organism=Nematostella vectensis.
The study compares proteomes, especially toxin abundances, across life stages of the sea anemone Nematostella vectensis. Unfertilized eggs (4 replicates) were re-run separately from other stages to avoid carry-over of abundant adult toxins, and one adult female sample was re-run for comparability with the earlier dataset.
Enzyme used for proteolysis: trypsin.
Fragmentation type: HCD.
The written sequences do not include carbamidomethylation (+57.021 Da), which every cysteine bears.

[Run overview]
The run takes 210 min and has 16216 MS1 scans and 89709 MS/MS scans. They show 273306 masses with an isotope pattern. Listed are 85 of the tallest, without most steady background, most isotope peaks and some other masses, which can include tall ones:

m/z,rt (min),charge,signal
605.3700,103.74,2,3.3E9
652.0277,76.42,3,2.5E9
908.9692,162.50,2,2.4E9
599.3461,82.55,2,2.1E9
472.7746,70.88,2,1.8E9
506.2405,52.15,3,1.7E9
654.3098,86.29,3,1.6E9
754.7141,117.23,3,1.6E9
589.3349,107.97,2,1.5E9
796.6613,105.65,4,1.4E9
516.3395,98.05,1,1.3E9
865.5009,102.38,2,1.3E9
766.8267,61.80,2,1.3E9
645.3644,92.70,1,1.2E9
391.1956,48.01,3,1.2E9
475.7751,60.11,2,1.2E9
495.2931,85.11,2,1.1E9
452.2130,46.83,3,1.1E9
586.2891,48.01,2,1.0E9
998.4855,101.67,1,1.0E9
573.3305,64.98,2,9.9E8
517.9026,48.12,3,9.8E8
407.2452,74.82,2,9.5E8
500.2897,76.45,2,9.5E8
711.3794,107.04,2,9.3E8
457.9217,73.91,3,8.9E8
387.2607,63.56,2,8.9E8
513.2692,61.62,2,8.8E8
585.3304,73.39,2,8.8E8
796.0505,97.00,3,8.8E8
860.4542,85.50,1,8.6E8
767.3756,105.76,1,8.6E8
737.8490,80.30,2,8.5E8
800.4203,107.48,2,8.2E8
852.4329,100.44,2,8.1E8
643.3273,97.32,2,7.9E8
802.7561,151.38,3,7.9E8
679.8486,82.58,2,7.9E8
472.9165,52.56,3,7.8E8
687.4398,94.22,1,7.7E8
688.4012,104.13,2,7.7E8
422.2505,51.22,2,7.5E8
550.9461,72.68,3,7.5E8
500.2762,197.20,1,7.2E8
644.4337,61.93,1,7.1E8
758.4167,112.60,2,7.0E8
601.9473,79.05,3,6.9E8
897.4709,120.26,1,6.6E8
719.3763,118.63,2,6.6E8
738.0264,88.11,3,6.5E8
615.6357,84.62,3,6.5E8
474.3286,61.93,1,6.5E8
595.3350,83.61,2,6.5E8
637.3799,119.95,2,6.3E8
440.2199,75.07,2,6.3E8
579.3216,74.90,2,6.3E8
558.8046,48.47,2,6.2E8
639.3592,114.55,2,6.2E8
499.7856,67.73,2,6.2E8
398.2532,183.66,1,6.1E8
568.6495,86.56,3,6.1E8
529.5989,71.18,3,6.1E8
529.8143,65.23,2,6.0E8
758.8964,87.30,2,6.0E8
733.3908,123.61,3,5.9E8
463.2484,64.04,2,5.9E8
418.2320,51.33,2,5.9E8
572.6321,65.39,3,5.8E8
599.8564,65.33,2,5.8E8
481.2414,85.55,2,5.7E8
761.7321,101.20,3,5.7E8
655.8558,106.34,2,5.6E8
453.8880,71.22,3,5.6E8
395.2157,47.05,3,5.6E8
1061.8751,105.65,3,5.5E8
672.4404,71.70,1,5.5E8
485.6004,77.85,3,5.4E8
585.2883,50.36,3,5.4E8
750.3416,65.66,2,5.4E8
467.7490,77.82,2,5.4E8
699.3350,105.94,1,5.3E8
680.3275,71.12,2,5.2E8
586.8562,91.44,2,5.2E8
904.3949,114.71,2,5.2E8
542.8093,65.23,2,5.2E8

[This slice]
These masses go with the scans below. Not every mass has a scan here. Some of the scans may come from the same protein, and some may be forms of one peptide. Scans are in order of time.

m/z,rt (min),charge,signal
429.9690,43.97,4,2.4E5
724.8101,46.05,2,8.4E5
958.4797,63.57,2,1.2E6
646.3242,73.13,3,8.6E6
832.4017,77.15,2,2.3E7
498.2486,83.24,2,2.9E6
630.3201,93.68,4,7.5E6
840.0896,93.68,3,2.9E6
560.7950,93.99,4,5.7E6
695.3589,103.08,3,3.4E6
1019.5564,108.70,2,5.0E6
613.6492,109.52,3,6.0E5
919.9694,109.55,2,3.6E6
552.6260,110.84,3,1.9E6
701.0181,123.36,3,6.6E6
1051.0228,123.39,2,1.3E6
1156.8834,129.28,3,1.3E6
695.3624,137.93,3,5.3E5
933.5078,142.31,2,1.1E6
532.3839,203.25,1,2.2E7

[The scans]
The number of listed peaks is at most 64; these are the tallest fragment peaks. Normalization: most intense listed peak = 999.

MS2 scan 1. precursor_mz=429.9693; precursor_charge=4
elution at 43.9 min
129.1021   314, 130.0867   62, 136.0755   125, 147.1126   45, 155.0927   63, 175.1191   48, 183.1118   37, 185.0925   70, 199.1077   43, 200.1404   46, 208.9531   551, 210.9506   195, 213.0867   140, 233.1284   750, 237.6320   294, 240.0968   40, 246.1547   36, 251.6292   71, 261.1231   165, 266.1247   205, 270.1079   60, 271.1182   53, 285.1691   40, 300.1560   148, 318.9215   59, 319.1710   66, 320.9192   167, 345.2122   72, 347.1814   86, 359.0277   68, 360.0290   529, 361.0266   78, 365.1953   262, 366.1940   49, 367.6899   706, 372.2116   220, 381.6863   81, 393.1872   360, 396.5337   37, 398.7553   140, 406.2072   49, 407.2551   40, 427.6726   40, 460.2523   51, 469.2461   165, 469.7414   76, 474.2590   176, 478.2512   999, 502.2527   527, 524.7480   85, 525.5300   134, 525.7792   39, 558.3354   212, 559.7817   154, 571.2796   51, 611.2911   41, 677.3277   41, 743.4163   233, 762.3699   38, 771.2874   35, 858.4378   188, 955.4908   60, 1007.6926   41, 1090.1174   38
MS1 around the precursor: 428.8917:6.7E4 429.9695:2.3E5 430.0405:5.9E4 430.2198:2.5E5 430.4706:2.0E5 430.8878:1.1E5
First choice: HQVHPYPDGQGRPTK [near certain]
Protein: Dedicator of cytokinesis protein 7 (NEMVEDRAFT_v1g241086, A7RW14)
Fragment assignments:
129.1021   314 "y1-H2O", 130.0867   62 "y1-NH3", 136.0755   125 "immonium Y", 147.1126   45 "y1", 155.0927   63 "?", 175.1191   48 "?", 183.1118   37 "?", 185.0925   70 "int. PD-CO", 199.1077   43 "int. PT", 200.1404   46 "?", 208.9531   551 "?", 210.9506   195 "?", 213.0867   140 "int. PD", 233.1284   750 "int. PY-CO", 237.6320   294 "?", 240.0968   40 "?", 246.1547   36 "?", 251.6292   71 "b4 2+", 261.1231   165 "int. PY", 266.1247   205 "b2", 270.1079   60 "int. PDG", 271.1182   53 "?", 285.1691   40 "?", 300.1560   148 "b5 2+", 318.9215   59 "?", 319.1710   66 "y9 3+", 320.9192   167 "?", 345.2122   72 "y3", 347.1814   86 "b3-H2O", 359.0277   68 "?", 360.0290   529 "?", 361.0266   78 "?", 365.1953   262 "b3", 366.1940   49 "?", 367.6899   706 "?", 372.2116   220 "y7 2+", 381.6863   81 "b6 2+", 393.1872   360 "?", 396.5337   37 "?", 398.7553   140 "?", 406.2072   49 "?", 407.2551   40 "?", 427.6726   40 "?", 460.2523   51 "?", 469.2461   165 "y9-H2O 2+", 469.7414   76 "y9-NH3 2+", 474.2590   176 "a4", 478.2512   999 "y9 2+", 502.2527   527 "b4", 524.7480   85 "?", 525.5300   134 "?", 525.7792   39 "?", 558.3354   212 "y5", 559.7817   154 "y10 2+", 571.2796   51 "?", 611.2911   41 "int. PDGQGR", 677.3277   41 "?", 743.4163   233 "y7", 762.3699   38 "b6", 771.2874   35 "?", 858.4378   188 "y8", 955.4908   60 "y9", 1007.6926   41 "?", 1090.1174   38 "?"

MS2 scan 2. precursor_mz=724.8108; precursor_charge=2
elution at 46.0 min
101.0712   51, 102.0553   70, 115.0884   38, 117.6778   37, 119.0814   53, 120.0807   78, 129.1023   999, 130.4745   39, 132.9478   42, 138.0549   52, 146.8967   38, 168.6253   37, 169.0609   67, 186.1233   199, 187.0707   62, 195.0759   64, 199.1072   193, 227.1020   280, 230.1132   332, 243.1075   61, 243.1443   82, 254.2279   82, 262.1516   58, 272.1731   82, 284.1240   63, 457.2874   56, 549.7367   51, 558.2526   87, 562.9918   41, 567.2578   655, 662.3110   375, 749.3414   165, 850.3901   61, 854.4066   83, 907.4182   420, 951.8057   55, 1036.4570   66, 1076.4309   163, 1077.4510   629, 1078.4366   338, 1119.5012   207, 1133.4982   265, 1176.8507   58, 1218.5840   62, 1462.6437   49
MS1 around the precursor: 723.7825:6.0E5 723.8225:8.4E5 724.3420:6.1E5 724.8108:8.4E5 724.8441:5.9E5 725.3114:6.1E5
First choice: EGEPEGTSPSSESR [near certain]
Protein: Microtubule-actin cross-linking factor 1 (NEMVEDRAFT_v1g189121, A7SF35)
Fragment assignments:
101.0712   51 "?", 102.0553   70 "a1", 115.0884   38 "?", 117.6778   37 "?", 119.0814   53 "?", 120.0807   78 "?", 129.1023   999 "?", 130.4745   39 "?", 132.9478   42 "?", 138.0549   52 "?", 146.8967   38 "?", 168.6253   37 "?", 169.0609   67 "b2-H2O", 186.1233   199 "?", 187.0707   62 "b2", 195.0759   64 "?", 199.1072   193 "?", 227.1020   280 "?", 230.1132   332 "?", 243.1075   61 "?", 243.1443   82 "?", 254.2279   82 "?", 262.1516   58 "y2", 272.1731   82 "?", 284.1240   63 "int. GEP", 457.2874   56 "?", 549.7367   51 "?", 558.2526   87 "y11-H2O 2+", 562.9918   41 "?", 567.2578   655 "y11 2+", 662.3110   375 "y6", 749.3414   165 "y7", 850.3901   61 "y8", 854.4066   83 "?", 907.4182   420 "y9", 951.8057   55 "?", 1036.4570   66 "y10", 1076.4309   163 "?", 1077.4510   629 "?", 1078.4366   338 "?", 1119.5012   207 "?", 1133.4982   265 "y11", 1176.8507   58 "?", 1218.5840   62 "?", 1462.6437   49 "?"

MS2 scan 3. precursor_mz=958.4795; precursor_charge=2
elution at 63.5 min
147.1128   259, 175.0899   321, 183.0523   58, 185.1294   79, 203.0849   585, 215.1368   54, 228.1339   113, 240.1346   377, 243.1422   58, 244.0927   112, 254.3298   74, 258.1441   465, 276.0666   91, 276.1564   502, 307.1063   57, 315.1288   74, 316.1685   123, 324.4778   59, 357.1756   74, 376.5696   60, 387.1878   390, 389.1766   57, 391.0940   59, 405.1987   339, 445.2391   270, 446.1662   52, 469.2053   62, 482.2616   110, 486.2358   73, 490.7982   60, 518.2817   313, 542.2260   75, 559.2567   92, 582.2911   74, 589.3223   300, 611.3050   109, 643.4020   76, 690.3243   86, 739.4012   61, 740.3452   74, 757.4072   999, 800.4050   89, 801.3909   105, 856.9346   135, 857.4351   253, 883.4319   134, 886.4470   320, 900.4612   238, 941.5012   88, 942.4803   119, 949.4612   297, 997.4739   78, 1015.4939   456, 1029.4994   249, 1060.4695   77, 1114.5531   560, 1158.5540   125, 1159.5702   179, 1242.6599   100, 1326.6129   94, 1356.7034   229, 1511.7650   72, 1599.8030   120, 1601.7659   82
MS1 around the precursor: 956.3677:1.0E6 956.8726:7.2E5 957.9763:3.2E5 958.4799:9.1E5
First choice: AMINENKVEEPAALEEK with an M+1 precursor [near certain]
Protein: Microtubule-actin cross-linking factor 1 (NEMVEDRAFT_v1g189121, A7SF35)
Fragment assignments:
147.1128   259 "y1", 175.0899   321 "a2", 183.0523   58 "?", 185.1294   79 "int. AL", 203.0849   585 "b2", 215.1368   54 "?", 228.1339   113 "int. IN", 240.1346   377 "int. PAA", 243.1422   58 "?", 244.0927   112 "int. NE", 254.3298   74 "?", 258.1441   465 "y2-H2O", 276.0666   91 "?", 276.1564   502 "y2", 307.1063   57 "?", 315.1288   74 "?", 316.1685   123 "b3", 324.4778   59 "?", 357.1756   74 "int. INE", 376.5696   60 "?", 387.1878   390 "y3-H2O", 389.1766   57 "?", 391.0940   59 "?", 405.1987   339 "y3", 445.2391   270 "?", 446.1662   52 "?", 469.2053   62 "?", 482.2616   110 "int. PAALE", 486.2358   73 "?", 490.7982   60 "?", 518.2817   313 "y4", 542.2260   75 "b5-NH3", 559.2567   92 "b5", 582.2911   74 "?", 589.3223   300 "y5", 611.3050   109 "int. PAALEE", 643.4020   76 "?", 690.3243   86 "b13-H2O 2+", 739.4012   61 "y7-H2O", 740.3452   74 "?", 757.4072   999 "y7", 800.4050   89 "y14 2+", 801.3909   105 "b7", 856.9346   135 "y15 2+", 857.4351   253 "y15 2+ isotope", 883.4319   134 "b8-NH3", 886.4470   320 "y8", 900.4612   238 "b8", 941.5012   88 "?", 942.4803   119 "?", 949.4612   297 "precursor-NH3 2+", 997.4739   78 "y9-H2O", 1015.4939   456 "y9", 1029.4994   249 "b9", 1060.4695   77 "?", 1114.5531   560 "y10", 1158.5540   125 "b10", 1159.5702   179 "?", 1242.6599   100 "y11", 1326.6129   94 "b12", 1356.7034   229 "y12", 1511.7650   72 "?", 1599.8030   120 "y14", 1601.7659   82 "?"

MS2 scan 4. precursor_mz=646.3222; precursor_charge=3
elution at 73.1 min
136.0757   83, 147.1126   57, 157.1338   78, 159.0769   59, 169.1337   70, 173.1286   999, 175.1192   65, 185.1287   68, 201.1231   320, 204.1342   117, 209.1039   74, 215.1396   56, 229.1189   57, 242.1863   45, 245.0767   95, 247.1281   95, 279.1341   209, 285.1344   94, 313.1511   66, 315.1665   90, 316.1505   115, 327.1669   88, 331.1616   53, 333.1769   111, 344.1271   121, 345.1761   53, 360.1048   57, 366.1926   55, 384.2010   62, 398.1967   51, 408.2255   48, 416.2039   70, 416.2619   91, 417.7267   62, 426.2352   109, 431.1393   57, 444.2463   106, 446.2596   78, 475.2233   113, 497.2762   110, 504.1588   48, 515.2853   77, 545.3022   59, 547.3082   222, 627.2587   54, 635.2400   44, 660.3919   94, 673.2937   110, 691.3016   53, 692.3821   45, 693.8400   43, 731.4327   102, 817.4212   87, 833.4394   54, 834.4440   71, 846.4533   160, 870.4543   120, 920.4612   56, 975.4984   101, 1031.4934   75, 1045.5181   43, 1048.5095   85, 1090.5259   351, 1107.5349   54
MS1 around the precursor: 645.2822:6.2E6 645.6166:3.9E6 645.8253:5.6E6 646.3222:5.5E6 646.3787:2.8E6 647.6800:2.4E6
First choice: Q[Deamidated]LMDRSLDEDAITIEGK with an M+2 precursor [toss-up]; alternatively QLMDRSLDEDAITIEGK with an M+3 precursor [toss-up]
Deamidation and a 13C precursor both add about 1 Da.
Protein: Microtubule-actin cross-linking factor 1 (NEMVEDRAFT_v1g189121, A7SF35)
Fragment assignments, assuming the first:
136.0757   83 "?", 147.1126   57 "y1", 157.1338   78 "?", 159.0769   59 "?", 169.1337   70 "?", 173.1286   999 "?", 175.1192   65 "?", 185.1287   68 "?", 201.1231   320 "?", 204.1342   117 "y2", 209.1039   74 "?", 215.1396   56 "a2", 229.1189   57 "?", 242.1863   45 "?", 245.0767   95 "?", 247.1281   95 "?", 279.1341   209 "?", 285.1344   94 "?", 313.1511   66 "?", 315.1665   90 "y3-H2O", 316.1505   115 "y3-NH3", 327.1669   88 "?", 331.1616   53 "?", 333.1769   111 "y3", 344.1271   121 "?", 345.1761   53 "?", 360.1048   57 "int. DED", 366.1926   55 "?", 384.2010   62 "?", 398.1967   51 "?", 408.2255   48 "?", 416.2039   70 "?", 416.2619   91 "?", 417.7267   62 "?", 426.2352   109 "?", 431.1393   57 "int. DEDA", 444.2463   106 "?", 446.2596   78 "y4", 475.2233   113 "?", 497.2762   110 "?", 504.1588   48 "?", 515.2853   77 "?", 545.3022   59 "?", 547.3082   222 "y5", 627.2587   54 "?", 635.2400   44 "?", 660.3919   94 "y6", 673.2937   110 "?", 691.3016   53 "?", 692.3821   45 "?", 693.8400   43 "?", 731.4327   102 "y7", 817.4212   87 "?", 833.4394   54 "?", 834.4440   71 "?", 846.4533   160 "y8", 870.4543   120 "?", 920.4612   56 "?", 975.4984   101 "y9", 1031.4934   75 "?", 1045.5181   43 "?", 1048.5095   85 "?", 1090.5259   351 "y10", 1107.5349   54 "?"

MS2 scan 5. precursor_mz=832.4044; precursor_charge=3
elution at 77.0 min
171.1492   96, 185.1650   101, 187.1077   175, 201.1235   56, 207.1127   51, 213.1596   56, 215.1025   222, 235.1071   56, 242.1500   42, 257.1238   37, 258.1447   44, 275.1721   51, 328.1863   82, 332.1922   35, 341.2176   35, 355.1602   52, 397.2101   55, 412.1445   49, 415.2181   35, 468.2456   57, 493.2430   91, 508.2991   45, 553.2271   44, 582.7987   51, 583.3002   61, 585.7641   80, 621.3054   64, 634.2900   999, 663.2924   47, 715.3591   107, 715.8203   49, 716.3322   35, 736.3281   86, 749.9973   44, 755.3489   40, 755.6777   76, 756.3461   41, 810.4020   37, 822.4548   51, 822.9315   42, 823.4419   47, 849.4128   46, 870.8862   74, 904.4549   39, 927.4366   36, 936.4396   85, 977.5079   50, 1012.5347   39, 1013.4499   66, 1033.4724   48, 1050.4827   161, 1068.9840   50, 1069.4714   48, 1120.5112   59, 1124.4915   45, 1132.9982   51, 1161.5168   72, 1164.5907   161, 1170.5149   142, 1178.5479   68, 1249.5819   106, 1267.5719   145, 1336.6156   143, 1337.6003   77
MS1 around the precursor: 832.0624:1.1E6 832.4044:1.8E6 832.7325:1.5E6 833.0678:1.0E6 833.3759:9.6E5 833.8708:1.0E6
First choice: VLQQGDISECAEPYLKDTDNAK with an M+1 precursor [very likely]
Protein: Dedicator of cytokinesis protein 7 (NEMVEDRAFT_v1g241086, A7RW14)
Fragment assignments:
171.1492   96 "?", 185.1650   101 "a2", 187.1077   175 "?", 201.1235   56 "y2-NH3", 207.1127   51 "?", 213.1596   56 "b2", 215.1025   222 "?", 235.1071   56 "?", 242.1500   42 "?", 257.1238   37 "?", 258.1447   44 "?", 275.1721   51 "?", 328.1863   82 "?", 332.1922   35 "y3", 341.2176   35 "b3", 355.1602   52 "?", 397.2101   55 "?", 412.1445   49 "?", 415.2181   35 "?", 468.2456   57 "?", 493.2430   91 "?", 508.2991   45 "?", 553.2271   44 "?", 582.7987   51 "y10 2+", 583.3002   61 "y10 2+ isotope", 585.7641   80 "?", 621.3054   64 "?", 634.2900   999 "?", 663.2924   47 "y6", 715.3591   107 "?", 715.8203   49 "?", 716.3322   35 "?", 736.3281   86 "?", 749.9973   44 "?", 755.3489   40 "?", 755.6777   76 "?", 756.3461   41 "?", 810.4020   37 "?", 822.4548   51 "?", 822.9315   42 "?", 823.4419   47 "b8-H2O", 849.4128   46 "?", 870.8862   74 "y15 2+", 904.4549   39 "?", 927.4366   36 "y16 2+", 936.4396   85 "?", 977.5079   50 "?", 1012.5347   39 "?", 1013.4499   66 "y18 2+", 1033.4724   48 "?", 1050.4827   161 "?", 1068.9840   50 "y19-NH3 2+", 1069.4714   48 "?", 1120.5112   59 "?", 1124.4915   45 "?", 1132.9982   51 "y20-NH3 2+", 1161.5168   72 "?", 1164.5907   161 "y10", 1170.5149   142 "?", 1178.5479   68 "?", 1249.5819   106 "?", 1267.5719   145 "?", 1336.6156   143 "?", 1337.6003   77 "?"

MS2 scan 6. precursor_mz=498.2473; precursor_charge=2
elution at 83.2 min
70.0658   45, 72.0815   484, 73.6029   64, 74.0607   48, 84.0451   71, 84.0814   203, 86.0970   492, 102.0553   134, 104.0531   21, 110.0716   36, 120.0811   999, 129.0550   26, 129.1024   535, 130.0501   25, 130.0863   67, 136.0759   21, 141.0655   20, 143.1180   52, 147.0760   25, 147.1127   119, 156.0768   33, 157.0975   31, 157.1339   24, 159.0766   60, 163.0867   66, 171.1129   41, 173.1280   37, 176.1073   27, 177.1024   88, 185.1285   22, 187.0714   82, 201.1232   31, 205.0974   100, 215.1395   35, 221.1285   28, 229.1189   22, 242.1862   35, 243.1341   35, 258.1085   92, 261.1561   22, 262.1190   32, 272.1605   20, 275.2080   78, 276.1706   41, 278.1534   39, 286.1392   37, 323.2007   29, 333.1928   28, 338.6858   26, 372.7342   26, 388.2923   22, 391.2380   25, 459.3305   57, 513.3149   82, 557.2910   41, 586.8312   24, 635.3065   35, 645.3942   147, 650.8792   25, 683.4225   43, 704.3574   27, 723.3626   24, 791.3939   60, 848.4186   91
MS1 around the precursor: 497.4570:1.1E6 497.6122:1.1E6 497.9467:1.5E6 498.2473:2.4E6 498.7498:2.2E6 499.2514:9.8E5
First choice: FGGVEDLMK [very likely]
Protein: Microtubule-actin cross-linking factor 1 (NEMVEDRAFT_v1g189121, A7SF35)
Fragment assignments:
70.0658   45 "?", 72.0815   484 "immonium V", 73.6029   64 "?", 74.0607   48 "?", 84.0451   71 "immonium E-H2O", 84.0814   203 "immonium K-NH3", 86.0970   492 "immonium L/I", 102.0553   134 "immonium E", 104.0531   21 "immonium M", 110.0716   36 "?", 120.0811   999 "immonium F", 129.0550   26 "?", 129.1024   535 "y1-H2O", 130.0501   25 "?", 130.0863   67 "y1-NH3", 136.0759   21 "?", 141.0655   20 "?", 143.1180   52 "?", 147.0760   25 "?", 147.1127   119 "y1", 156.0768   33 "?", 157.0975   31 "int. GV", 157.1339   24 "?", 159.0766   60 "?", 163.0867   66 "?", 171.1129   41 "?", 173.1280   37 "?", 176.1073   27 "?", 177.1024   88 "a2", 185.1285   22 "?", 187.0714   82 "?", 201.1232   31 "int. VE-CO", 205.0974   100 "b2", 215.1395   35 "?", 221.1285   28 "?", 229.1189   22 "int. VE", 242.1862   35 "?", 243.1341   35 "?", 258.1085   92 "?", 261.1561   22 "?", 262.1190   32 "b3", 272.1605   20 "?", 275.2080   78 "?", 276.1706   41 "?", 278.1534   39 "y2", 286.1392   37 "int. GVE", 323.2007   29 "?", 333.1928   28 "?", 338.6858   26 "?", 372.7342   26 "?", 388.2923   22 "?", 391.2380   25 "y3", 459.3305   57 "?", 513.3149   82 "?", 557.2910   41 "?", 586.8312   24 "?", 635.3065   35 "y5", 645.3942   147 "?", 650.8792   25 "?", 683.4225   43 "?", 704.3574   27 "?", 723.3626   24 "?", 791.3939   60 "y7", 848.4186   91 "y8"

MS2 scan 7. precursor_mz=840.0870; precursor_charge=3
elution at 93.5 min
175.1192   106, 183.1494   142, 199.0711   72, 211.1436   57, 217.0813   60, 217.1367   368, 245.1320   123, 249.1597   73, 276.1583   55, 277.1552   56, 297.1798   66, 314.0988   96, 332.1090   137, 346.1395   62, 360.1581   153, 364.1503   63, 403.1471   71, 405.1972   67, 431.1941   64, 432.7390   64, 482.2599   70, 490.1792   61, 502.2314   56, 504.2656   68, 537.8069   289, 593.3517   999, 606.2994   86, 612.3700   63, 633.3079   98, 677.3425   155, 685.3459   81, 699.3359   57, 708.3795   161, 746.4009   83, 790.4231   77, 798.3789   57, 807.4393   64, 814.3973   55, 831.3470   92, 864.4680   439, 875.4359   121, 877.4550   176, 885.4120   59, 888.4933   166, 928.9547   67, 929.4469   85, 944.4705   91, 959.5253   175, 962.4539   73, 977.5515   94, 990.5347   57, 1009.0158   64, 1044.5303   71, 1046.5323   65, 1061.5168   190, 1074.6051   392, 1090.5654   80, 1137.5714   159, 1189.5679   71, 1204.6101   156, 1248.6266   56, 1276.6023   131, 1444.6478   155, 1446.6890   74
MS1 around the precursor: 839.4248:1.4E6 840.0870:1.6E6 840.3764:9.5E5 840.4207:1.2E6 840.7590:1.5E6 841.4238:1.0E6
First choice: MLDAAEEALKNEEPIGVDPAHLR [very likely]
Protein: Microtubule-actin cross-linking factor 1 (NEMVEDRAFT_v1g189121, A7SF35)
Fragment assignments:
175.1192   106 "y1", 183.1494   142 "int. PI-CO", 199.0711   72 "?", 211.1436   57 "int. PI", 217.0813   60 "?", 217.1367   368 "a2", 245.1320   123 "b2", 249.1597   73 "?", 276.1583   55 "?", 277.1552   56 "?", 297.1798   66 "y5 2+", 314.0988   96 "?", 332.1090   137 "?", 346.1395   62 "?", 360.1581   153 "b3", 364.1503   63 "?", 403.1471   71 "?", 405.1972   67 "?", 431.1941   64 "b4", 432.7390   64 "y8 2+", 482.2599   70 "int. PIGVD", 490.1792   61 "?", 502.2314   56 "b5", 504.2656   68 "?", 537.8069   289 "y10 2+", 593.3517   999 "y5", 606.2994   86 "?", 612.3700   63 "?", 633.3079   98 "?", 677.3425   155 "?", 685.3459   81 "?", 699.3359   57 "?", 708.3795   161 "y6", 746.4009   83 "?", 790.4231   77 "y7-NH3", 798.3789   57 "?", 807.4393   64 "y7", 814.3973   55 "?", 831.3470   92 "b8", 864.4680   439 "y8", 875.4359   121 "?", 877.4550   176 "?", 885.4120   59 "?", 888.4933   166 "?", 928.9547   67 "?", 929.4469   85 "?", 944.4705   91 "?", 959.5253   175 "?", 962.4539   73 "?", 977.5515   94 "y9", 990.5347   57 "?", 1009.0158   64 "y18 2+", 1044.5303   71 "y19 2+", 1046.5323   65 "?", 1061.5168   190 "?", 1074.6051   392 "y10", 1090.5654   80 "?", 1137.5714   159 "y21 2+", 1189.5679   71 "?", 1204.6101   156 "?", 1248.6266   56 "?", 1276.6023   131 "?", 1444.6478   155 "b13", 1446.6890   74 "?"

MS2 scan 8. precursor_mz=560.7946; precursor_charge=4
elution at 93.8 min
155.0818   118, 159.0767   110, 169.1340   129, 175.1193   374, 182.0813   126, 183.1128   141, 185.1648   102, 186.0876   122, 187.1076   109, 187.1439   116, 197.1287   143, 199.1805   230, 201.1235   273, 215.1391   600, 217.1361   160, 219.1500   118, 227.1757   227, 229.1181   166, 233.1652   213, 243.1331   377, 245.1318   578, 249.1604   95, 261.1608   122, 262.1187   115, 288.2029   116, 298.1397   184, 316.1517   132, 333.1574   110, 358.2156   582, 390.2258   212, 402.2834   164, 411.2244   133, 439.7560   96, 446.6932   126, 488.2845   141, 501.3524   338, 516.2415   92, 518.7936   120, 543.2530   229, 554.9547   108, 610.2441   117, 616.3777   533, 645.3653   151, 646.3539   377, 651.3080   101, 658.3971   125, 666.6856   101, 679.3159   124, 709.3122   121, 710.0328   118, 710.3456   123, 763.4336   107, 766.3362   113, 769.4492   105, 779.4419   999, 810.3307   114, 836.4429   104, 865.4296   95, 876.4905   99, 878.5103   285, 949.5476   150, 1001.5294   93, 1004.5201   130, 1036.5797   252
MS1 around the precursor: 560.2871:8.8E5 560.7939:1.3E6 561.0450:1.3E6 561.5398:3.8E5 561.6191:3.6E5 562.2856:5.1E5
First choice: IEDDLEHVGPVSAVYDVVKR [near certain]
Protein: Microtubule-actin cross-linking factor 1 (NEMVEDRAFT_v1g189121, A7SF35)
Fragment assignments:
155.0818   118 "?", 159.0767   110 "?", 169.1340   129 "?", 175.1193   374 "y1", 182.0813   126 "?", 183.1128   141 "?", 185.1648   102 "?", 186.0876   122 "?", 187.1076   109 "?", 187.1439   116 "?", 197.1287   143 "?", 199.1805   230 "?", 201.1235   273 "?", 215.1391   600 "a2", 217.1361   160 "?", 219.1500   118 "?", 227.1757   227 "?", 229.1181   166 "?", 233.1652   213 "?", 243.1331   377 "b2", 245.1318   578 "?", 249.1604   95 "?", 261.1608   122 "?", 262.1187   115 "?", 288.2029   116 "?", 298.1397   184 "?", 316.1517   132 "?", 333.1574   110 "?", 358.2156   582 "?", 390.2258   212 "y6 2+", 402.2834   164 "y3", 411.2244   133 "?", 439.7560   96 "y7 2+", 446.6932   126 "?", 488.2845   141 "?", 501.3524   338 "y4", 516.2415   92 "?", 518.7936   120 "y9 2+", 543.2530   229 "?", 554.9547   108 "?", 610.2441   117 "?", 616.3777   533 "y5", 645.3653   151 "y12 2+", 646.3539   377 "?", 651.3080   101 "?", 658.3971   125 "?", 666.6856   101 "y18 3+", 679.3159   124 "?", 709.3122   121 "?", 710.0328   118 "?", 710.3456   123 "?", 763.4336   107 "y14 2+", 766.3362   113 "?", 769.4492   105 "?", 779.4419   999 "y6", 810.3307   114 "?", 836.4429   104 "?", 865.4296   95 "?", 876.4905   99 "?", 878.5103   285 "y7", 949.5476   150 "y8", 1001.5294   93 "?", 1004.5201   130 "?", 1036.5797   252 "y9"

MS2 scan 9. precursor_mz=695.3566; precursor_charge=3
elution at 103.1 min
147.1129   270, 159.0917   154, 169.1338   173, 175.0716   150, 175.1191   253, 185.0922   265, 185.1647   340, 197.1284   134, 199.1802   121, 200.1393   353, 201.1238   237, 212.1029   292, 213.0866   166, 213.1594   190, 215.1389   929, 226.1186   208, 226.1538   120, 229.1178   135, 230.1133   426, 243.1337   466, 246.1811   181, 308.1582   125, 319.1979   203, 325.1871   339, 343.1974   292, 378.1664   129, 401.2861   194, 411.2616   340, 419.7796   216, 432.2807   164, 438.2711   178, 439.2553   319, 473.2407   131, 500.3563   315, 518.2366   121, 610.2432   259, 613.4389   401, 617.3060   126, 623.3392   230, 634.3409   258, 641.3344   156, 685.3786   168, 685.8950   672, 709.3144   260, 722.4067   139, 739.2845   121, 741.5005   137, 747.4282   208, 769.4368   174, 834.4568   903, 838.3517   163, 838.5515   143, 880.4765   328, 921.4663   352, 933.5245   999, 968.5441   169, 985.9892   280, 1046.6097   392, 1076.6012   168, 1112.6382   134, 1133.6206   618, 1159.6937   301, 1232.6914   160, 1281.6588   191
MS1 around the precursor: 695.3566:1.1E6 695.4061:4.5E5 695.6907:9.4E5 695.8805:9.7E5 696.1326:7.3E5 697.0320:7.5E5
Relative to scan 8, this peptide measures about 156.10 Da lighter. Recurring here: that scan's b2. Moved by the same mass, divided by the ion's charge: scan 8's y3 to 246.1811 (y2 here), y6 to 623.3392 (y5 here), y7 to 722.4067 (y6 here), y9 to 880.4765 (y8 here), y14 2+ to 685.3786 (y13 2+ here).
First choice: IEDDLEHVGPVSAVYDVVK [near certain]
Protein: Microtubule-actin cross-linking factor 1 (NEMVEDRAFT_v1g189121, A7SF35)
Fragment assignments:
147.1129   270 "y1", 159.0917   154 "?", 169.1338   173 "?", 175.0716   150 "?", 175.1191   253 "?", 185.0922   265 "?", 185.1647   340 "?", 197.1284   134 "?", 199.1802   121 "?", 200.1393   353 "?", 201.1238   237 "?", 212.1029   292 "?", 213.0866   166 "?", 213.1594   190 "?", 215.1389   929 "a2", 226.1186   208 "?", 226.1538   120 "?", 229.1178   135 "?", 230.1133   426 "?", 243.1337   466 "b2", 246.1811   181 "y2", 308.1582   125 "?", 319.1979   203 "?", 325.1871   339 "?", 343.1974   292 "?", 378.1664   129 "int. VYD", 401.2861   194 "?", 411.2616   340 "?", 419.7796   216 "?", 432.2807   164 "?", 438.2711   178 "?", 439.2553   319 "?", 473.2407   131 "?", 500.3563   315 "?", 518.2366   121 "?", 610.2432   259 "?", 613.4389   401 "?", 617.3060   126 "?", 623.3392   230 "y5", 634.3409   258 "?", 641.3344   156 "?", 685.3786   168 "y13 2+", 685.8950   672 "?", 709.3144   260 "?", 722.4067   139 "y6", 739.2845   121 "?", 741.5005   137 "?", 747.4282   208 "?", 769.4368   174 "?", 834.4568   903 "?", 838.3517   163 "?", 838.5515   143 "?", 880.4765   328 "y8", 921.4663   352 "y17 2+", 933.5245   999 "?", 968.5441   169 "?", 985.9892   280 "y18 2+", 1046.6097   392 "?", 1076.6012   168 "y10", 1112.6382   134 "?", 1133.6206   618 "y11", 1159.6937   301 "?", 1232.6914   160 "y12", 1281.6588   191 "?"

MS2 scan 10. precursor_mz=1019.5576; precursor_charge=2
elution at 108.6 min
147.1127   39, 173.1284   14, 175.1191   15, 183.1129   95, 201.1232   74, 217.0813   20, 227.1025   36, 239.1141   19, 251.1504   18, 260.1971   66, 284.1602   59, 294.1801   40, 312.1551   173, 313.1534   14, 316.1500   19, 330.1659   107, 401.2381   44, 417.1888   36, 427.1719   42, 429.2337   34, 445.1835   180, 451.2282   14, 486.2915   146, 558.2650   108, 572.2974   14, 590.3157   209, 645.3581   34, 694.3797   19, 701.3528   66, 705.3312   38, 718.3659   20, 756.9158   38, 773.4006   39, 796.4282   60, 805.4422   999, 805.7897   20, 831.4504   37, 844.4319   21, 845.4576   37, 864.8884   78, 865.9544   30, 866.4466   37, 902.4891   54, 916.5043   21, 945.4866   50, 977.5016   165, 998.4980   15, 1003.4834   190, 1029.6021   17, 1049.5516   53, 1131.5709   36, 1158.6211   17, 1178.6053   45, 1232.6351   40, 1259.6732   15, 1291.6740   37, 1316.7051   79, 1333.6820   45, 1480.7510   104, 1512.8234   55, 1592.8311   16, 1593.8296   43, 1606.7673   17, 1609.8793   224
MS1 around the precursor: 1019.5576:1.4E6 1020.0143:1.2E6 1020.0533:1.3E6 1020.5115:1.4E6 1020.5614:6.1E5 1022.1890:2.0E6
First choice: LSEVPPVGTELATVQEQLK [near certain]
Protein: Microtubule-actin cross-linking factor 1 (NEMVEDRAFT_v1g189121, A7SF35)
Fragment assignments:
147.1127   39 "y1", 173.1284   14 "a2", 175.1191   15 "?", 183.1129   95 "b2-H2O", 201.1232   74 "b2", 217.0813   20 "int. SE", 227.1025   36 "?", 239.1141   19 "?", 251.1504   18 "?", 260.1971   66 "y2", 284.1602   59 "?", 294.1801   40 "int. VPP", 312.1551   173 "b3-H2O", 313.1534   14 "?", 316.1500   19 "int. SEV", 330.1659   107 "b3", 401.2381   44 "a4", 417.1888   36 "?", 427.1719   42 "?", 429.2337   34 "b4", 445.1835   180 "?", 451.2282   14 "?", 486.2915   146 "?", 558.2650   108 "?", 572.2974   14 "?", 590.3157   209 "?", 645.3581   34 "y5", 694.3797   19 "?", 701.3528   66 "?", 705.3312   38 "?", 718.3659   20 "?", 756.9158   38 "y14 2+", 773.4006   39 "?", 796.4282   60 "?", 805.4422   999 "y15 2+", 805.7897   20 "?", 831.4504   37 "?", 844.4319   21 "?", 845.4576   37 "?", 864.8884   78 "?", 865.9544   30 "?", 866.4466   37 "?", 902.4891   54 "?", 916.5043   21 "y8", 945.4866   50 "?", 977.5016   165 "?", 998.4980   15 "?", 1003.4834   190 "?", 1029.6021   17 "y9", 1049.5516   53 "?", 1131.5709   36 "?", 1158.6211   17 "?", 1178.6053   45 "?", 1232.6351   40 "?", 1259.6732   15 "y11", 1291.6740   37 "?", 1316.7051   79 "y12", 1333.6820   45 "?", 1480.7510   104 "?", 1512.8234   55 "y14", 1592.8311   16 "?", 1593.8296   43 "?", 1606.7673   17 "?", 1609.8793   224 "y15"

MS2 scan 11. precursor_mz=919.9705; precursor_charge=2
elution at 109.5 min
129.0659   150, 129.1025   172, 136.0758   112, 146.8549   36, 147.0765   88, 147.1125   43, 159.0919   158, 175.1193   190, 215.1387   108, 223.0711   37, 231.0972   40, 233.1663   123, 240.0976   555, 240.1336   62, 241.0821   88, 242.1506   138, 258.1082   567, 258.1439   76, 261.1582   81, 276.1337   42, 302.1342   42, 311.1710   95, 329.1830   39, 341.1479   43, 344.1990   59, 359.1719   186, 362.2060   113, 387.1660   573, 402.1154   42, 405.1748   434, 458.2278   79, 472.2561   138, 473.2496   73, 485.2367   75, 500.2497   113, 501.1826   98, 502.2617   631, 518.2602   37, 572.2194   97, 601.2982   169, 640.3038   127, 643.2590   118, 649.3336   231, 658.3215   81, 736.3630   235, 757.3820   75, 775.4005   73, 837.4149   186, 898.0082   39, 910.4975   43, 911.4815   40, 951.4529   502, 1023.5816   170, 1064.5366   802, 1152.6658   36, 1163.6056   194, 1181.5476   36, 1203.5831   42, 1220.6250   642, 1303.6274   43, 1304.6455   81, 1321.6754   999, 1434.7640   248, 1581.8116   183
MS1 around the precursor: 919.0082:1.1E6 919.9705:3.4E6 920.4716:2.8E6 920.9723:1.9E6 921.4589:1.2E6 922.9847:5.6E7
First choice: EQFITGVLNTSFPTER [near certain]
Protein: Microtubule-actin cross-linking factor 1 (NEMVEDRAFT_v1g189121, A7SF35)
Fragment assignments:
129.0659   150 "?", 129.1025   172 "?", 136.0758   112 "?", 146.8549   36 "?", 147.0765   88 "?", 147.1125   43 "?", 159.0919   158 "?", 175.1193   190 "y1", 215.1387   108 "int. IT", 223.0711   37 "?", 231.0972   40 "int. TE", 233.1663   123 "int. FI-CO", 240.0976   555 "b2-H2O", 240.1336   62 "int. TGV-H2O", 241.0821   88 "b2-NH3", 242.1506   138 "?", 258.1082   567 "b2", 258.1439   76 "int. TGV", 261.1582   81 "int. FI", 276.1337   42 "int. QF", 302.1342   42 "?", 311.1710   95 "int. LNT-H2O", 329.1830   39 "int. LNT", 341.1479   43 "?", 344.1990   59 "int. FIT-H2O", 359.1719   186 "?", 362.2060   113 "int. FIT", 387.1660   573 "b3-H2O", 402.1154   42 "?", 405.1748   434 "b3", 458.2278   79 "?", 472.2561   138 "?", 473.2496   73 "?", 485.2367   75 "y4-NH3", 500.2497   113 "b4-H2O", 501.1826   98 "?", 502.2617   631 "y4", 518.2602   37 "b4", 572.2194   97 "?", 601.2982   169 "b5-H2O", 640.3038   127 "?", 643.2590   118 "?", 649.3336   231 "y5", 658.3215   81 "b6-H2O", 736.3630   235 "y6", 757.3820   75 "b7-H2O", 775.4005   73 "b7", 837.4149   186 "y7", 898.0082   39 "?", 910.4975   43 "?", 911.4815   40 "?", 951.4529   502 "y8", 1023.5816   170 "?", 1064.5366   802 "y9", 1152.6658   36 "?", 1163.6056   194 "y10", 1181.5476   36 "?", 1203.5831   42 "?", 1220.6250   642 "y11", 1303.6274   43 "?", 1304.6455   81 "y12-NH3", 1321.6754   999 "y12", 1434.7640   248 "y13", 1581.8116   183 "y14"

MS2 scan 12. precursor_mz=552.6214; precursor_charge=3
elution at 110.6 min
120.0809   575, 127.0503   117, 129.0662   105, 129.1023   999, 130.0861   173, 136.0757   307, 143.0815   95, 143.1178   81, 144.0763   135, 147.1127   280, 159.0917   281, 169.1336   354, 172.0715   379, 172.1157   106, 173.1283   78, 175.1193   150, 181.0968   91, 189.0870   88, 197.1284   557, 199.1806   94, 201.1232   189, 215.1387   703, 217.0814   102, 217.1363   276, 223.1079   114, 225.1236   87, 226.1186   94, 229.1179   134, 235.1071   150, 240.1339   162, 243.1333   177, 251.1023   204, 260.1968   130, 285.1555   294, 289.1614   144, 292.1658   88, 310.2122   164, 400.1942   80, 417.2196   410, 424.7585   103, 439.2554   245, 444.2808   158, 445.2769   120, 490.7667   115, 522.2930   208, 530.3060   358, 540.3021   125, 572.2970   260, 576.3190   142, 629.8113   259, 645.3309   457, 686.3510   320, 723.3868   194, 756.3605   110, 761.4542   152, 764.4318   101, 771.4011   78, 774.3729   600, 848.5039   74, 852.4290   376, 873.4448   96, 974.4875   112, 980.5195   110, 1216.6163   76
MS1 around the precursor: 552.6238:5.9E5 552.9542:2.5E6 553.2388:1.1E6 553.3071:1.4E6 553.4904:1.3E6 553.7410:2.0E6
First choice: NGLIDYKEFMNALK [near certain]
Protein: Microtubule-actin cross-linking factor 1 (NEMVEDRAFT_v1g189121, A7SF35)
Fragment assignments:
120.0809   575 "immonium F", 127.0503   117 "?", 129.0662   105 "?", 129.1023   999 "y1-H2O", 130.0861   173 "y1-NH3", 136.0757   307 "immonium Y", 143.0815   95 "?", 143.1178   81 "?", 144.0763   135 "a2", 147.1127   280 "y1", 159.0917   281 "?", 169.1336   354 "?", 172.0715   379 "b2", 172.1157   106 "?", 173.1283   78 "?", 175.1193   150 "?", 181.0968   91 "?", 189.0870   88 "?", 197.1284   557 "?", 199.1806   94 "?", 201.1232   189 "?", 215.1387   703 "?", 217.0814   102 "?", 217.1363   276 "?", 223.1079   114 "?", 225.1236   87 "?", 226.1186   94 "?", 229.1179   134 "?", 235.1071   150 "?", 240.1339   162 "?", 243.1333   177 "?", 251.1023   204 "?", 260.1968   130 "y2", 285.1555   294 "b3", 289.1614   144 "?", 292.1658   88 "?", 310.2122   164 "?", 400.1942   80 "?", 417.2196   410 "?", 424.7585   103 "?", 439.2554   245 "?", 444.2808   158 "?", 445.2769   120 "y4", 490.7667   115 "y8 2+", 522.2930   208 "?", 530.3060   358 "?", 540.3021   125 "?", 572.2970   260 "y9 2+", 576.3190   142 "y5", 629.8113   259 "y10 2+", 645.3309   457 "?", 686.3510   320 "y11 2+", 723.3868   194 "y6", 756.3605   110 "?", 761.4542   152 "?", 764.4318   101 "?", 771.4011   78 "y13 2+", 774.3729   600 "?", 848.5039   74 "?", 852.4290   376 "y7", 873.4448   96 "?", 974.4875   112 "?", 980.5195   110 "y8", 1216.6163   76 "?"

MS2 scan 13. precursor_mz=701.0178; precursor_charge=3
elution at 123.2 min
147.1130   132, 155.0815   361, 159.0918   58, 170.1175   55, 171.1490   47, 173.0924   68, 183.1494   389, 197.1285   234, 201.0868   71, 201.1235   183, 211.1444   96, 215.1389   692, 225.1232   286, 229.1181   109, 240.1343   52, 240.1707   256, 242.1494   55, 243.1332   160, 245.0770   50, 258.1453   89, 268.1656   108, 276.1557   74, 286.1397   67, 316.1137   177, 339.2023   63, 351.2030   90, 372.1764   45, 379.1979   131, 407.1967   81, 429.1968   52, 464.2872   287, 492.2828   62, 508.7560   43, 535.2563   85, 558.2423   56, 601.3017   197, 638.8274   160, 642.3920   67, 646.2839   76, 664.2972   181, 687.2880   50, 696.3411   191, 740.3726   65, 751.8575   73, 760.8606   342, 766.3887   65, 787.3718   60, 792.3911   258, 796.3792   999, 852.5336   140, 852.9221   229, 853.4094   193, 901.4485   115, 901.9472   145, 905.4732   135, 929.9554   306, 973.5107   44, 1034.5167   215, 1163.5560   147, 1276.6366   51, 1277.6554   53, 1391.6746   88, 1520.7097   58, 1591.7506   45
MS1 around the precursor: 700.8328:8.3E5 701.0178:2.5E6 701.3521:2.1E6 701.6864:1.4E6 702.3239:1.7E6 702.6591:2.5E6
First choice: ELGPIAEDLEEIKEQMEK [near certain]
Protein: Microtubule-actin cross-linking factor 1 (NEMVEDRAFT_v1g189121, A7SF35)
Fragment assignments:
147.1130   132 "y1", 155.0815   361 "int. GP", 159.0918   58 "?", 170.1175   55 "?", 171.1490   47 "?", 173.0924   68 "int. AE-CO", 183.1494   389 "int. PI-CO", 197.1285   234 "?", 201.0868   71 "int. AE", 201.1235   183 "int. DL-CO", 211.1444   96 "int. PI", 215.1389   692 "a2", 225.1232   286 "b2-H2O", 229.1181   109 "int. DL", 240.1343   52 "?", 240.1707   256 "?", 242.1494   55 "?", 243.1332   160 "b2", 245.0770   50 "int. ED", 258.1453   89 "y2-H2O", 268.1656   108 "int. LGP", 276.1557   74 "y2", 286.1397   67 "?", 316.1137   177 "int. AED", 339.2023   63 "int. GPIA", 351.2030   90 "?", 372.1764   45 "int. LEE", 379.1979   131 "b4-H2O", 407.1967   81 "y3", 429.1968   52 "int. IAED", 464.2872   287 "?", 492.2828   62 "b5-H2O", 508.7560   43 "y8-H2O 2+", 535.2563   85 "y4", 558.2423   56 "?", 601.3017   197 "y15 3+", 638.8274   160 "y10 2+", 642.3920   67 "?", 646.2839   76 "y5-H2O", 664.2972   181 "y5", 687.2880   50 "?", 696.3411   191 "y11 2+", 740.3726   65 "?", 751.8575   73 "y12-H2O 2+", 760.8606   342 "y12 2+", 766.3887   65 "?", 787.3718   60 "y13-H2O 2+", 792.3911   258 "y6", 796.3792   999 "y13 2+", 852.5336   140 "?", 852.9221   229 "y14 2+", 853.4094   193 "?", 901.4485   115 "y15 2+", 901.9472   145 "y15 2+ isotope", 905.4732   135 "y7", 929.9554   306 "y16 2+", 973.5107   44 "?", 1034.5167   215 "y8", 1163.5560   147 "y9", 1276.6366   51 "y10", 1277.6554   53 "?", 1391.6746   88 "y11", 1520.7097   58 "y12", 1591.7506   45 "y13"

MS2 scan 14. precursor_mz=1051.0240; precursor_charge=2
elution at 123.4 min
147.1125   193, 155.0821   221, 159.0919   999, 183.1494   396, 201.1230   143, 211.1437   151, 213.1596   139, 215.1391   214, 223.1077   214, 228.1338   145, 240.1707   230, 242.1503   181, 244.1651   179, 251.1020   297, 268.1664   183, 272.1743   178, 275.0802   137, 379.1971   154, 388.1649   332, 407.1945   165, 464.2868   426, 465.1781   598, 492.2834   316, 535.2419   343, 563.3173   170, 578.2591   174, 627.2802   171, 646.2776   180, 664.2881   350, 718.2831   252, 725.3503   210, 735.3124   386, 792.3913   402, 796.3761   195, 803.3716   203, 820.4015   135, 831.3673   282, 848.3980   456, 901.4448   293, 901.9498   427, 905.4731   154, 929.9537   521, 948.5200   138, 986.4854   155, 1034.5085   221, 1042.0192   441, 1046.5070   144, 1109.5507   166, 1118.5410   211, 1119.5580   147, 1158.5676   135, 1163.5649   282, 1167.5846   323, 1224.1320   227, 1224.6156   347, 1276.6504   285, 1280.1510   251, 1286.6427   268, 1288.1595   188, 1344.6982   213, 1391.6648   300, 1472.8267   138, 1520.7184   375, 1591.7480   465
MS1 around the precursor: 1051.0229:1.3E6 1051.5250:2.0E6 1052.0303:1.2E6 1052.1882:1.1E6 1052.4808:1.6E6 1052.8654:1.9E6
The same neutral mass as scan 13, at another charge and at about the same time. Recurring here: that scan's y9, y10, y11, y12, y13, y13 2+, y15 2+ and y16 2+.
First choice: ELGPIAEDLEEIKEQMEK [near certain]
Protein: Microtubule-actin cross-linking factor 1 (NEMVEDRAFT_v1g189121, A7SF35)
Fragment assignments:
147.1125   193 "y1", 155.0821   221 "?", 159.0919   999 "?", 183.1494   396 "?", 201.1230   143 "?", 211.1437   151 "?", 213.1596   139 "?", 215.1391   214 "a2", 223.1077   214 "?", 228.1338   145 "?", 240.1707   230 "?", 242.1503   181 "?", 244.1651   179 "?", 251.1020   297 "?", 268.1664   183 "int. LGP", 272.1743   178 "?", 275.0802   137 "?", 379.1971   154 "b4-H2O", 388.1649   332 "?", 407.1945   165 "y3", 464.2868   426 "?", 465.1781   598 "?", 492.2834   316 "b5-H2O", 535.2419   343 "?", 563.3173   170 "b6-H2O", 578.2591   174 "?", 627.2802   171 "?", 646.2776   180 "y5-H2O", 664.2881   350 "y5", 718.2831   252 "?", 725.3503   210 "?", 735.3124   386 "?", 792.3913   402 "y6", 796.3761   195 "y13 2+", 803.3716   203 "?", 820.4015   135 "?", 831.3673   282 "?", 848.3980   456 "?", 901.4448   293 "y15 2+", 901.9498   427 "y15 2+ isotope", 905.4731   154 "y7", 929.9537   521 "y16 2+", 948.5200   138 "?", 986.4854   155 "y17 2+", 1034.5085   221 "y8", 1042.0192   441 "precursor-H2O 2+", 1046.5070   144 "?", 1109.5507   166 "?", 1118.5410   211 "?", 1119.5580   147 "?", 1158.5676   135 "?", 1163.5649   282 "y9", 1167.5846   323 "?", 1224.1320   227 "?", 1224.6156   347 "?", 1276.6504   285 "y10", 1280.1510   251 "?", 1286.6427   268 "?", 1288.1595   188 "?", 1344.6982   213 "?", 1391.6648   300 "y11", 1472.8267   138 "?", 1520.7184   375 "y12", 1591.7480   465 "y13"

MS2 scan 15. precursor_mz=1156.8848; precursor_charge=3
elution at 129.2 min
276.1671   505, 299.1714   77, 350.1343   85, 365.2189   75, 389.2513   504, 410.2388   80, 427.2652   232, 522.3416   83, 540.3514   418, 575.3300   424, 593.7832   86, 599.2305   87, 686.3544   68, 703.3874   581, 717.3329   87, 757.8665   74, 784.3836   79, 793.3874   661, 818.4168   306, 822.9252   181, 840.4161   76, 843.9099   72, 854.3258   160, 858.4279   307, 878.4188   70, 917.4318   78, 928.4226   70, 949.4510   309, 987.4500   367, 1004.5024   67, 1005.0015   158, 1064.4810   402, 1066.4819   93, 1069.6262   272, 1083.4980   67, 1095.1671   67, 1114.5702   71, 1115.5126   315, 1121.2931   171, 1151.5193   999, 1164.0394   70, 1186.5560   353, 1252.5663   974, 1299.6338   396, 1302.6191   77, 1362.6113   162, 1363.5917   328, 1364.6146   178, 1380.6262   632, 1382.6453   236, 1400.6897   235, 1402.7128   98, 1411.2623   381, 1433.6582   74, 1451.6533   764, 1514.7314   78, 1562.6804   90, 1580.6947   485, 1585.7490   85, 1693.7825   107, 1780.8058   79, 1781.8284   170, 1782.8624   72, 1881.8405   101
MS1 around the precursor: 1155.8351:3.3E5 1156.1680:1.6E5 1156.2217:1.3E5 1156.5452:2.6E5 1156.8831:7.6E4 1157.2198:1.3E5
First choice: AAEESEKLEQALTNATSLEAQTSDMDQWLTR with an M+2 precursor [near certain]
Protein: Microtubule-actin cross-linking factor 1 (NEMVEDRAFT_v1g189121, A7SF35)
Fragment assignments:
276.1671   505 "y2", 299.1714   77 "?", 350.1343   85 "?", 365.2189   75 "?", 389.2513   504 "y3", 410.2388   80 "?", 427.2652   232 "?", 522.3416   83 "?", 540.3514   418 "?", 575.3300   424 "y4", 593.7832   86 "b11 2+", 599.2305   87 "b6-H2O", 686.3544   68 "y5-NH3", 703.3874   581 "y5", 717.3329   87 "y12-H2O 2+", 757.8665   74 "b14 2+", 784.3836   79 "b15-H2O 2+", 793.3874   661 "b15 2+", 818.4168   306 "y6", 822.9252   181 "?", 840.4161   76 "b8-H2O", 843.9099   72 "b16 2+", 854.3258   160 "?", 858.4279   307 "b8", 878.4188   70 "b17-H2O 2+", 917.4318   78 "?", 928.4226   70 "?", 949.4510   309 "y7", 987.4500   367 "b9", 1004.5024   67 "?", 1005.0015   158 "?", 1064.4810   402 "y8", 1066.4819   93 "?", 1069.6262   272 "?", 1083.4980   67 "?", 1095.1671   67 "?", 1114.5702   71 "?", 1115.5126   315 "b10", 1121.2931   171 "?", 1151.5193   999 "y9", 1164.0394   70 "?", 1186.5560   353 "b11", 1252.5663   974 "y10", 1299.6338   396 "b12", 1302.6191   77 "?", 1362.6113   162 "y11-H2O", 1363.5917   328 "y11-NH3", 1364.6146   178 "?", 1380.6262   632 "y11", 1382.6453   236 "b26 2+", 1400.6897   235 "b13", 1402.7128   98 "?", 1411.2623   381 "?", 1433.6582   74 "y12-H2O", 1451.6533   764 "y12", 1514.7314   78 "b14", 1562.6804   90 "y13-H2O", 1580.6947   485 "y13", 1585.7490   85 "b15", 1693.7825   107 "y14", 1780.8058   79 "y15", 1781.8284   170 "?", 1782.8624   72 "?", 1881.8405   101 "y16"

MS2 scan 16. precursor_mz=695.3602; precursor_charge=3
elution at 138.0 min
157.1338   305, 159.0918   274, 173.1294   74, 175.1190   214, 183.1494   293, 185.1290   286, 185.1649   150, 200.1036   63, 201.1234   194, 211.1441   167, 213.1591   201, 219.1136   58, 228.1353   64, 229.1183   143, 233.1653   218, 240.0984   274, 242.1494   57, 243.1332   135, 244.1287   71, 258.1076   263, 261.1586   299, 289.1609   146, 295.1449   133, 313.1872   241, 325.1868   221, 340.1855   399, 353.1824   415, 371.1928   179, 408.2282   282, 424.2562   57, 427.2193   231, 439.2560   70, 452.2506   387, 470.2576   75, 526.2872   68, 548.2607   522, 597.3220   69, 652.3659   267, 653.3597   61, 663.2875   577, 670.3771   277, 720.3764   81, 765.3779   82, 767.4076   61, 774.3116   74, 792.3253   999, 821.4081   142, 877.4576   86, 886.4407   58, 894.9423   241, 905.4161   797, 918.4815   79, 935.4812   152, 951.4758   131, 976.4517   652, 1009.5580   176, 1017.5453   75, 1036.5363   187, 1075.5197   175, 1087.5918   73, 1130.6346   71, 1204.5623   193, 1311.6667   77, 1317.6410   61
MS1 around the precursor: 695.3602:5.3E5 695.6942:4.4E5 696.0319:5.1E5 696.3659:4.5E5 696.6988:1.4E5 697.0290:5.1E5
First choice: EQIVLSPIEVAIEDMQNR [near certain]
Protein: Dedicator of cytokinesis protein 7 (NEMVEDRAFT_v1g241086, A7RW14)
Fragment assignments:
157.1338   305 "int. AI-CO", 159.0918   274 "?", 173.1294   74 "int. LS-CO", 175.1190   214 "y1", 183.1494   293 "int. PI-CO", 185.1290   286 "int. AI", 185.1649   150 "int. IV-CO", 200.1036   63 "?", 201.1234   194 "int. LS", 211.1441   167 "int. PI", 213.1591   201 "int. IV", 219.1136   58 "?", 228.1353   64 "?", 229.1183   143 "int. EV", 233.1653   218 "?", 240.0984   274 "b2-H2O", 242.1494   57 "int. QI", 243.1332   135 "int. IE", 244.1287   71 "?", 258.1076   263 "b2", 261.1586   299 "?", 289.1609   146 "y2", 295.1449   133 "?", 313.1872   241 "?", 325.1868   221 "?", 340.1855   399 "int. PIE", 353.1824   415 "b3-H2O", 371.1928   179 "b3", 408.2282   282 "?", 424.2562   57 "?", 427.2193   231 "int. SPIE", 439.2560   70 "int. PIEV", 452.2506   387 "b4-H2O", 470.2576   75 "b4", 526.2872   68 "?", 548.2607   522 "y4", 597.3220   69 "?", 652.3659   267 "b6-H2O", 653.3597   61 "?", 663.2875   577 "y5", 670.3771   277 "b6", 720.3764   81 "?", 765.3779   82 "?", 767.4076   61 "?", 774.3116   74 "?", 792.3253   999 "y6", 821.4081   142 "?", 877.4576   86 "?", 886.4407   58 "?", 894.9423   241 "?", 905.4161   797 "y7", 918.4815   79 "?", 935.4812   152 "?", 951.4758   131 "?", 976.4517   652 "y8", 1009.5580   176 "b9", 1017.5453   75 "?", 1036.5363   187 "?", 1075.5197   175 "y9", 1087.5918   73 "?", 1130.6346   71 "?", 1204.5623   193 "y10", 1311.6667   77 "?", 1317.6410   61 "y11"

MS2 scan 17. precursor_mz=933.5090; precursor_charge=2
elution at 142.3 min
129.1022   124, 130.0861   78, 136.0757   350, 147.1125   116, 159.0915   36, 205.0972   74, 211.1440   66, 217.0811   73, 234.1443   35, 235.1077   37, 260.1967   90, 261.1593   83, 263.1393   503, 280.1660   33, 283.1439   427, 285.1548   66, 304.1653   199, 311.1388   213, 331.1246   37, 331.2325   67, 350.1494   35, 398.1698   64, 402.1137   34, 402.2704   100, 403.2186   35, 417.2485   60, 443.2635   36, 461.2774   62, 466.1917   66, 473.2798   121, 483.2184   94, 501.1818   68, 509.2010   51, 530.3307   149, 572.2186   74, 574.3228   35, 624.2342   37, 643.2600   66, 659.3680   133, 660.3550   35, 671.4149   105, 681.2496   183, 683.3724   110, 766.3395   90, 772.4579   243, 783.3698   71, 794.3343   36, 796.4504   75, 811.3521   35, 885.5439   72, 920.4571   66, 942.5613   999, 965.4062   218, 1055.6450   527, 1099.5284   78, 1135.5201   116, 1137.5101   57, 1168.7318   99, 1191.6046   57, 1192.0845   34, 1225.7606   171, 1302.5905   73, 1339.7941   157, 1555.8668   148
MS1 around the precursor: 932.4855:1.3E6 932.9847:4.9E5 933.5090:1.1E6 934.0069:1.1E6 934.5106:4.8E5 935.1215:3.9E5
First choice: YFSENGLIGLLEQAAIK [near certain]
Protein: Dedicator of cytokinesis protein 7 (NEMVEDRAFT_v1g241086, A7RW14)
Fragment assignments:
129.1022   124 "y1-H2O", 130.0861   78 "y1-NH3", 136.0757   350 "immonium Y", 147.1125   116 "y1", 159.0915   36 "?", 205.0972   74 "?", 211.1440   66 "?", 217.0811   73 "int. SE", 234.1443   35 "?", 235.1077   37 "int. FS", 260.1967   90 "y2", 261.1593   83 "?", 263.1393   503 "?", 280.1660   33 "?", 283.1439   427 "a2", 285.1548   66 "int. NGL", 304.1653   199 "?", 311.1388   213 "b2", 331.1246   37 "int. SEN", 331.2325   67 "y3", 350.1494   35 "?", 398.1698   64 "b3", 402.1137   34 "?", 402.2704   100 "y4", 403.2186   35 "?", 417.2485   60 "?", 443.2635   36 "?", 461.2774   62 "?", 466.1917   66 "?", 473.2798   121 "?", 483.2184   94 "?", 501.1818   68 "?", 509.2010   51 "b4-H2O", 530.3307   149 "y5", 572.2186   74 "?", 574.3228   35 "?", 624.2342   37 "b5-NH3", 643.2600   66 "?", 659.3680   133 "y6", 660.3550   35 "?", 671.4149   105 "?", 681.2496   183 "b6-NH3", 683.3724   110 "?", 766.3395   90 "?", 772.4579   243 "y7", 783.3698   71 "a7", 794.3343   36 "b7-NH3", 796.4504   75 "?", 811.3521   35 "b7", 885.5439   72 "y8", 920.4571   66 "?", 942.5613   999 "y9", 965.4062   218 "?", 1055.6450   527 "y10", 1099.5284   78 "?", 1135.5201   116 "?", 1137.5101   57 "?", 1168.7318   99 "y11", 1191.6046   57 "?", 1192.0845   34 "?", 1225.7606   171 "y12", 1302.5905   73 "?", 1339.7941   157 "y13", 1555.8668   148 "y15"

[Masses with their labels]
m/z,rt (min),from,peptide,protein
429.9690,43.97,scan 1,HQVHPYPDGQGRPTK,Dedicator of cytokinesis protein 7 (A7RW14)
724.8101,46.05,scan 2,EGEPEGTSPSSESR,Microtubule-actin cross-linking factor 1 (A7SF35)
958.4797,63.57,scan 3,AMINENKVEEPAALEEK with an M+1 precursor,Microtubule-actin cross-linking factor 1 (A7SF35)
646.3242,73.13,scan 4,Q[Deamidated]LMDRSLDEDAITIEGK with an M+2 precursor (uncertain),Microtubule-actin cross-linking factor 1 (A7SF35)
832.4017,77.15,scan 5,VLQQGDISECAEPYLKDTDNAK with an M+1 precursor,Dedicator of cytokinesis protein 7 (A7RW14)
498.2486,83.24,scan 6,FGGVEDLMK,Microtubule-actin cross-linking factor 1 (A7SF35)
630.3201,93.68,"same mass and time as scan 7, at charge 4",MLDAAEEALKNEEPIGVDPAHLR,Microtubule-actin cross-linking factor 1 (A7SF35)
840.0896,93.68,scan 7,MLDAAEEALKNEEPIGVDPAHLR,Microtubule-actin cross-linking factor 1 (A7SF35)
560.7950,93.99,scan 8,IEDDLEHVGPVSAVYDVVKR,Microtubule-actin cross-linking factor 1 (A7SF35)
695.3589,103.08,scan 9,IEDDLEHVGPVSAVYDVVK,Microtubule-actin cross-linking factor 1 (A7SF35)
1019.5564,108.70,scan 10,LSEVPPVGTELATVQEQLK,Microtubule-actin cross-linking factor 1 (A7SF35)
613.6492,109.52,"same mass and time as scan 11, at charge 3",EQFITGVLNTSFPTER,Microtubule-actin cross-linking factor 1 (A7SF35)
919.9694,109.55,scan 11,EQFITGVLNTSFPTER,Microtubule-actin cross-linking factor 1 (A7SF35)
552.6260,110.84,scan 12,NGLIDYKEFMNALK,Microtubule-actin cross-linking factor 1 (A7SF35)
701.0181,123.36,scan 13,ELGPIAEDLEEIKEQMEK,Microtubule-actin cross-linking factor 1 (A7SF35)
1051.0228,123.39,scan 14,ELGPIAEDLEEIKEQMEK,Microtubule-actin cross-linking factor 1 (A7SF35)
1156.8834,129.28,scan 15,AAEESEKLEQALTNATSLEAQTSDMDQWLTR with an M+2 precursor,Microtubule-actin cross-linking factor 1 (A7SF35)
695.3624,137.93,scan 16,EQIVLSPIEVAIEDMQNR,Dedicator of cytokinesis protein 7 (A7RW14)
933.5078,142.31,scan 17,YFSENGLIGLLEQAAIK,Dedicator of cytokinesis protein 7 (A7RW14)
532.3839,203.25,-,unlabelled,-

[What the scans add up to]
- Scans 1, 5, 16 and 17: 4 peptides of Dedicator of cytokinesis protein 7 (NEMVEDRAFT_v1g241086, A7RW14). These scans cover residues 362-383, 568-582, 1734-1750 and 1971-1988 of its 2151 residues.
- Scans 2, 3, 4, 6, 7, 8, 9, 10, 11, 12, 13, 14 and 15: 12 peptides of Microtubule-actin cross-linking factor 1 (NEMVEDRAFT_v1g189121, A7SF35). These scans cover residues 80-99, 303-321, 596-626, 723-754, 783-799, 892-908, 960-977, 1229-1244, 1257-1270 and 1504-1517 of its 1586 residues.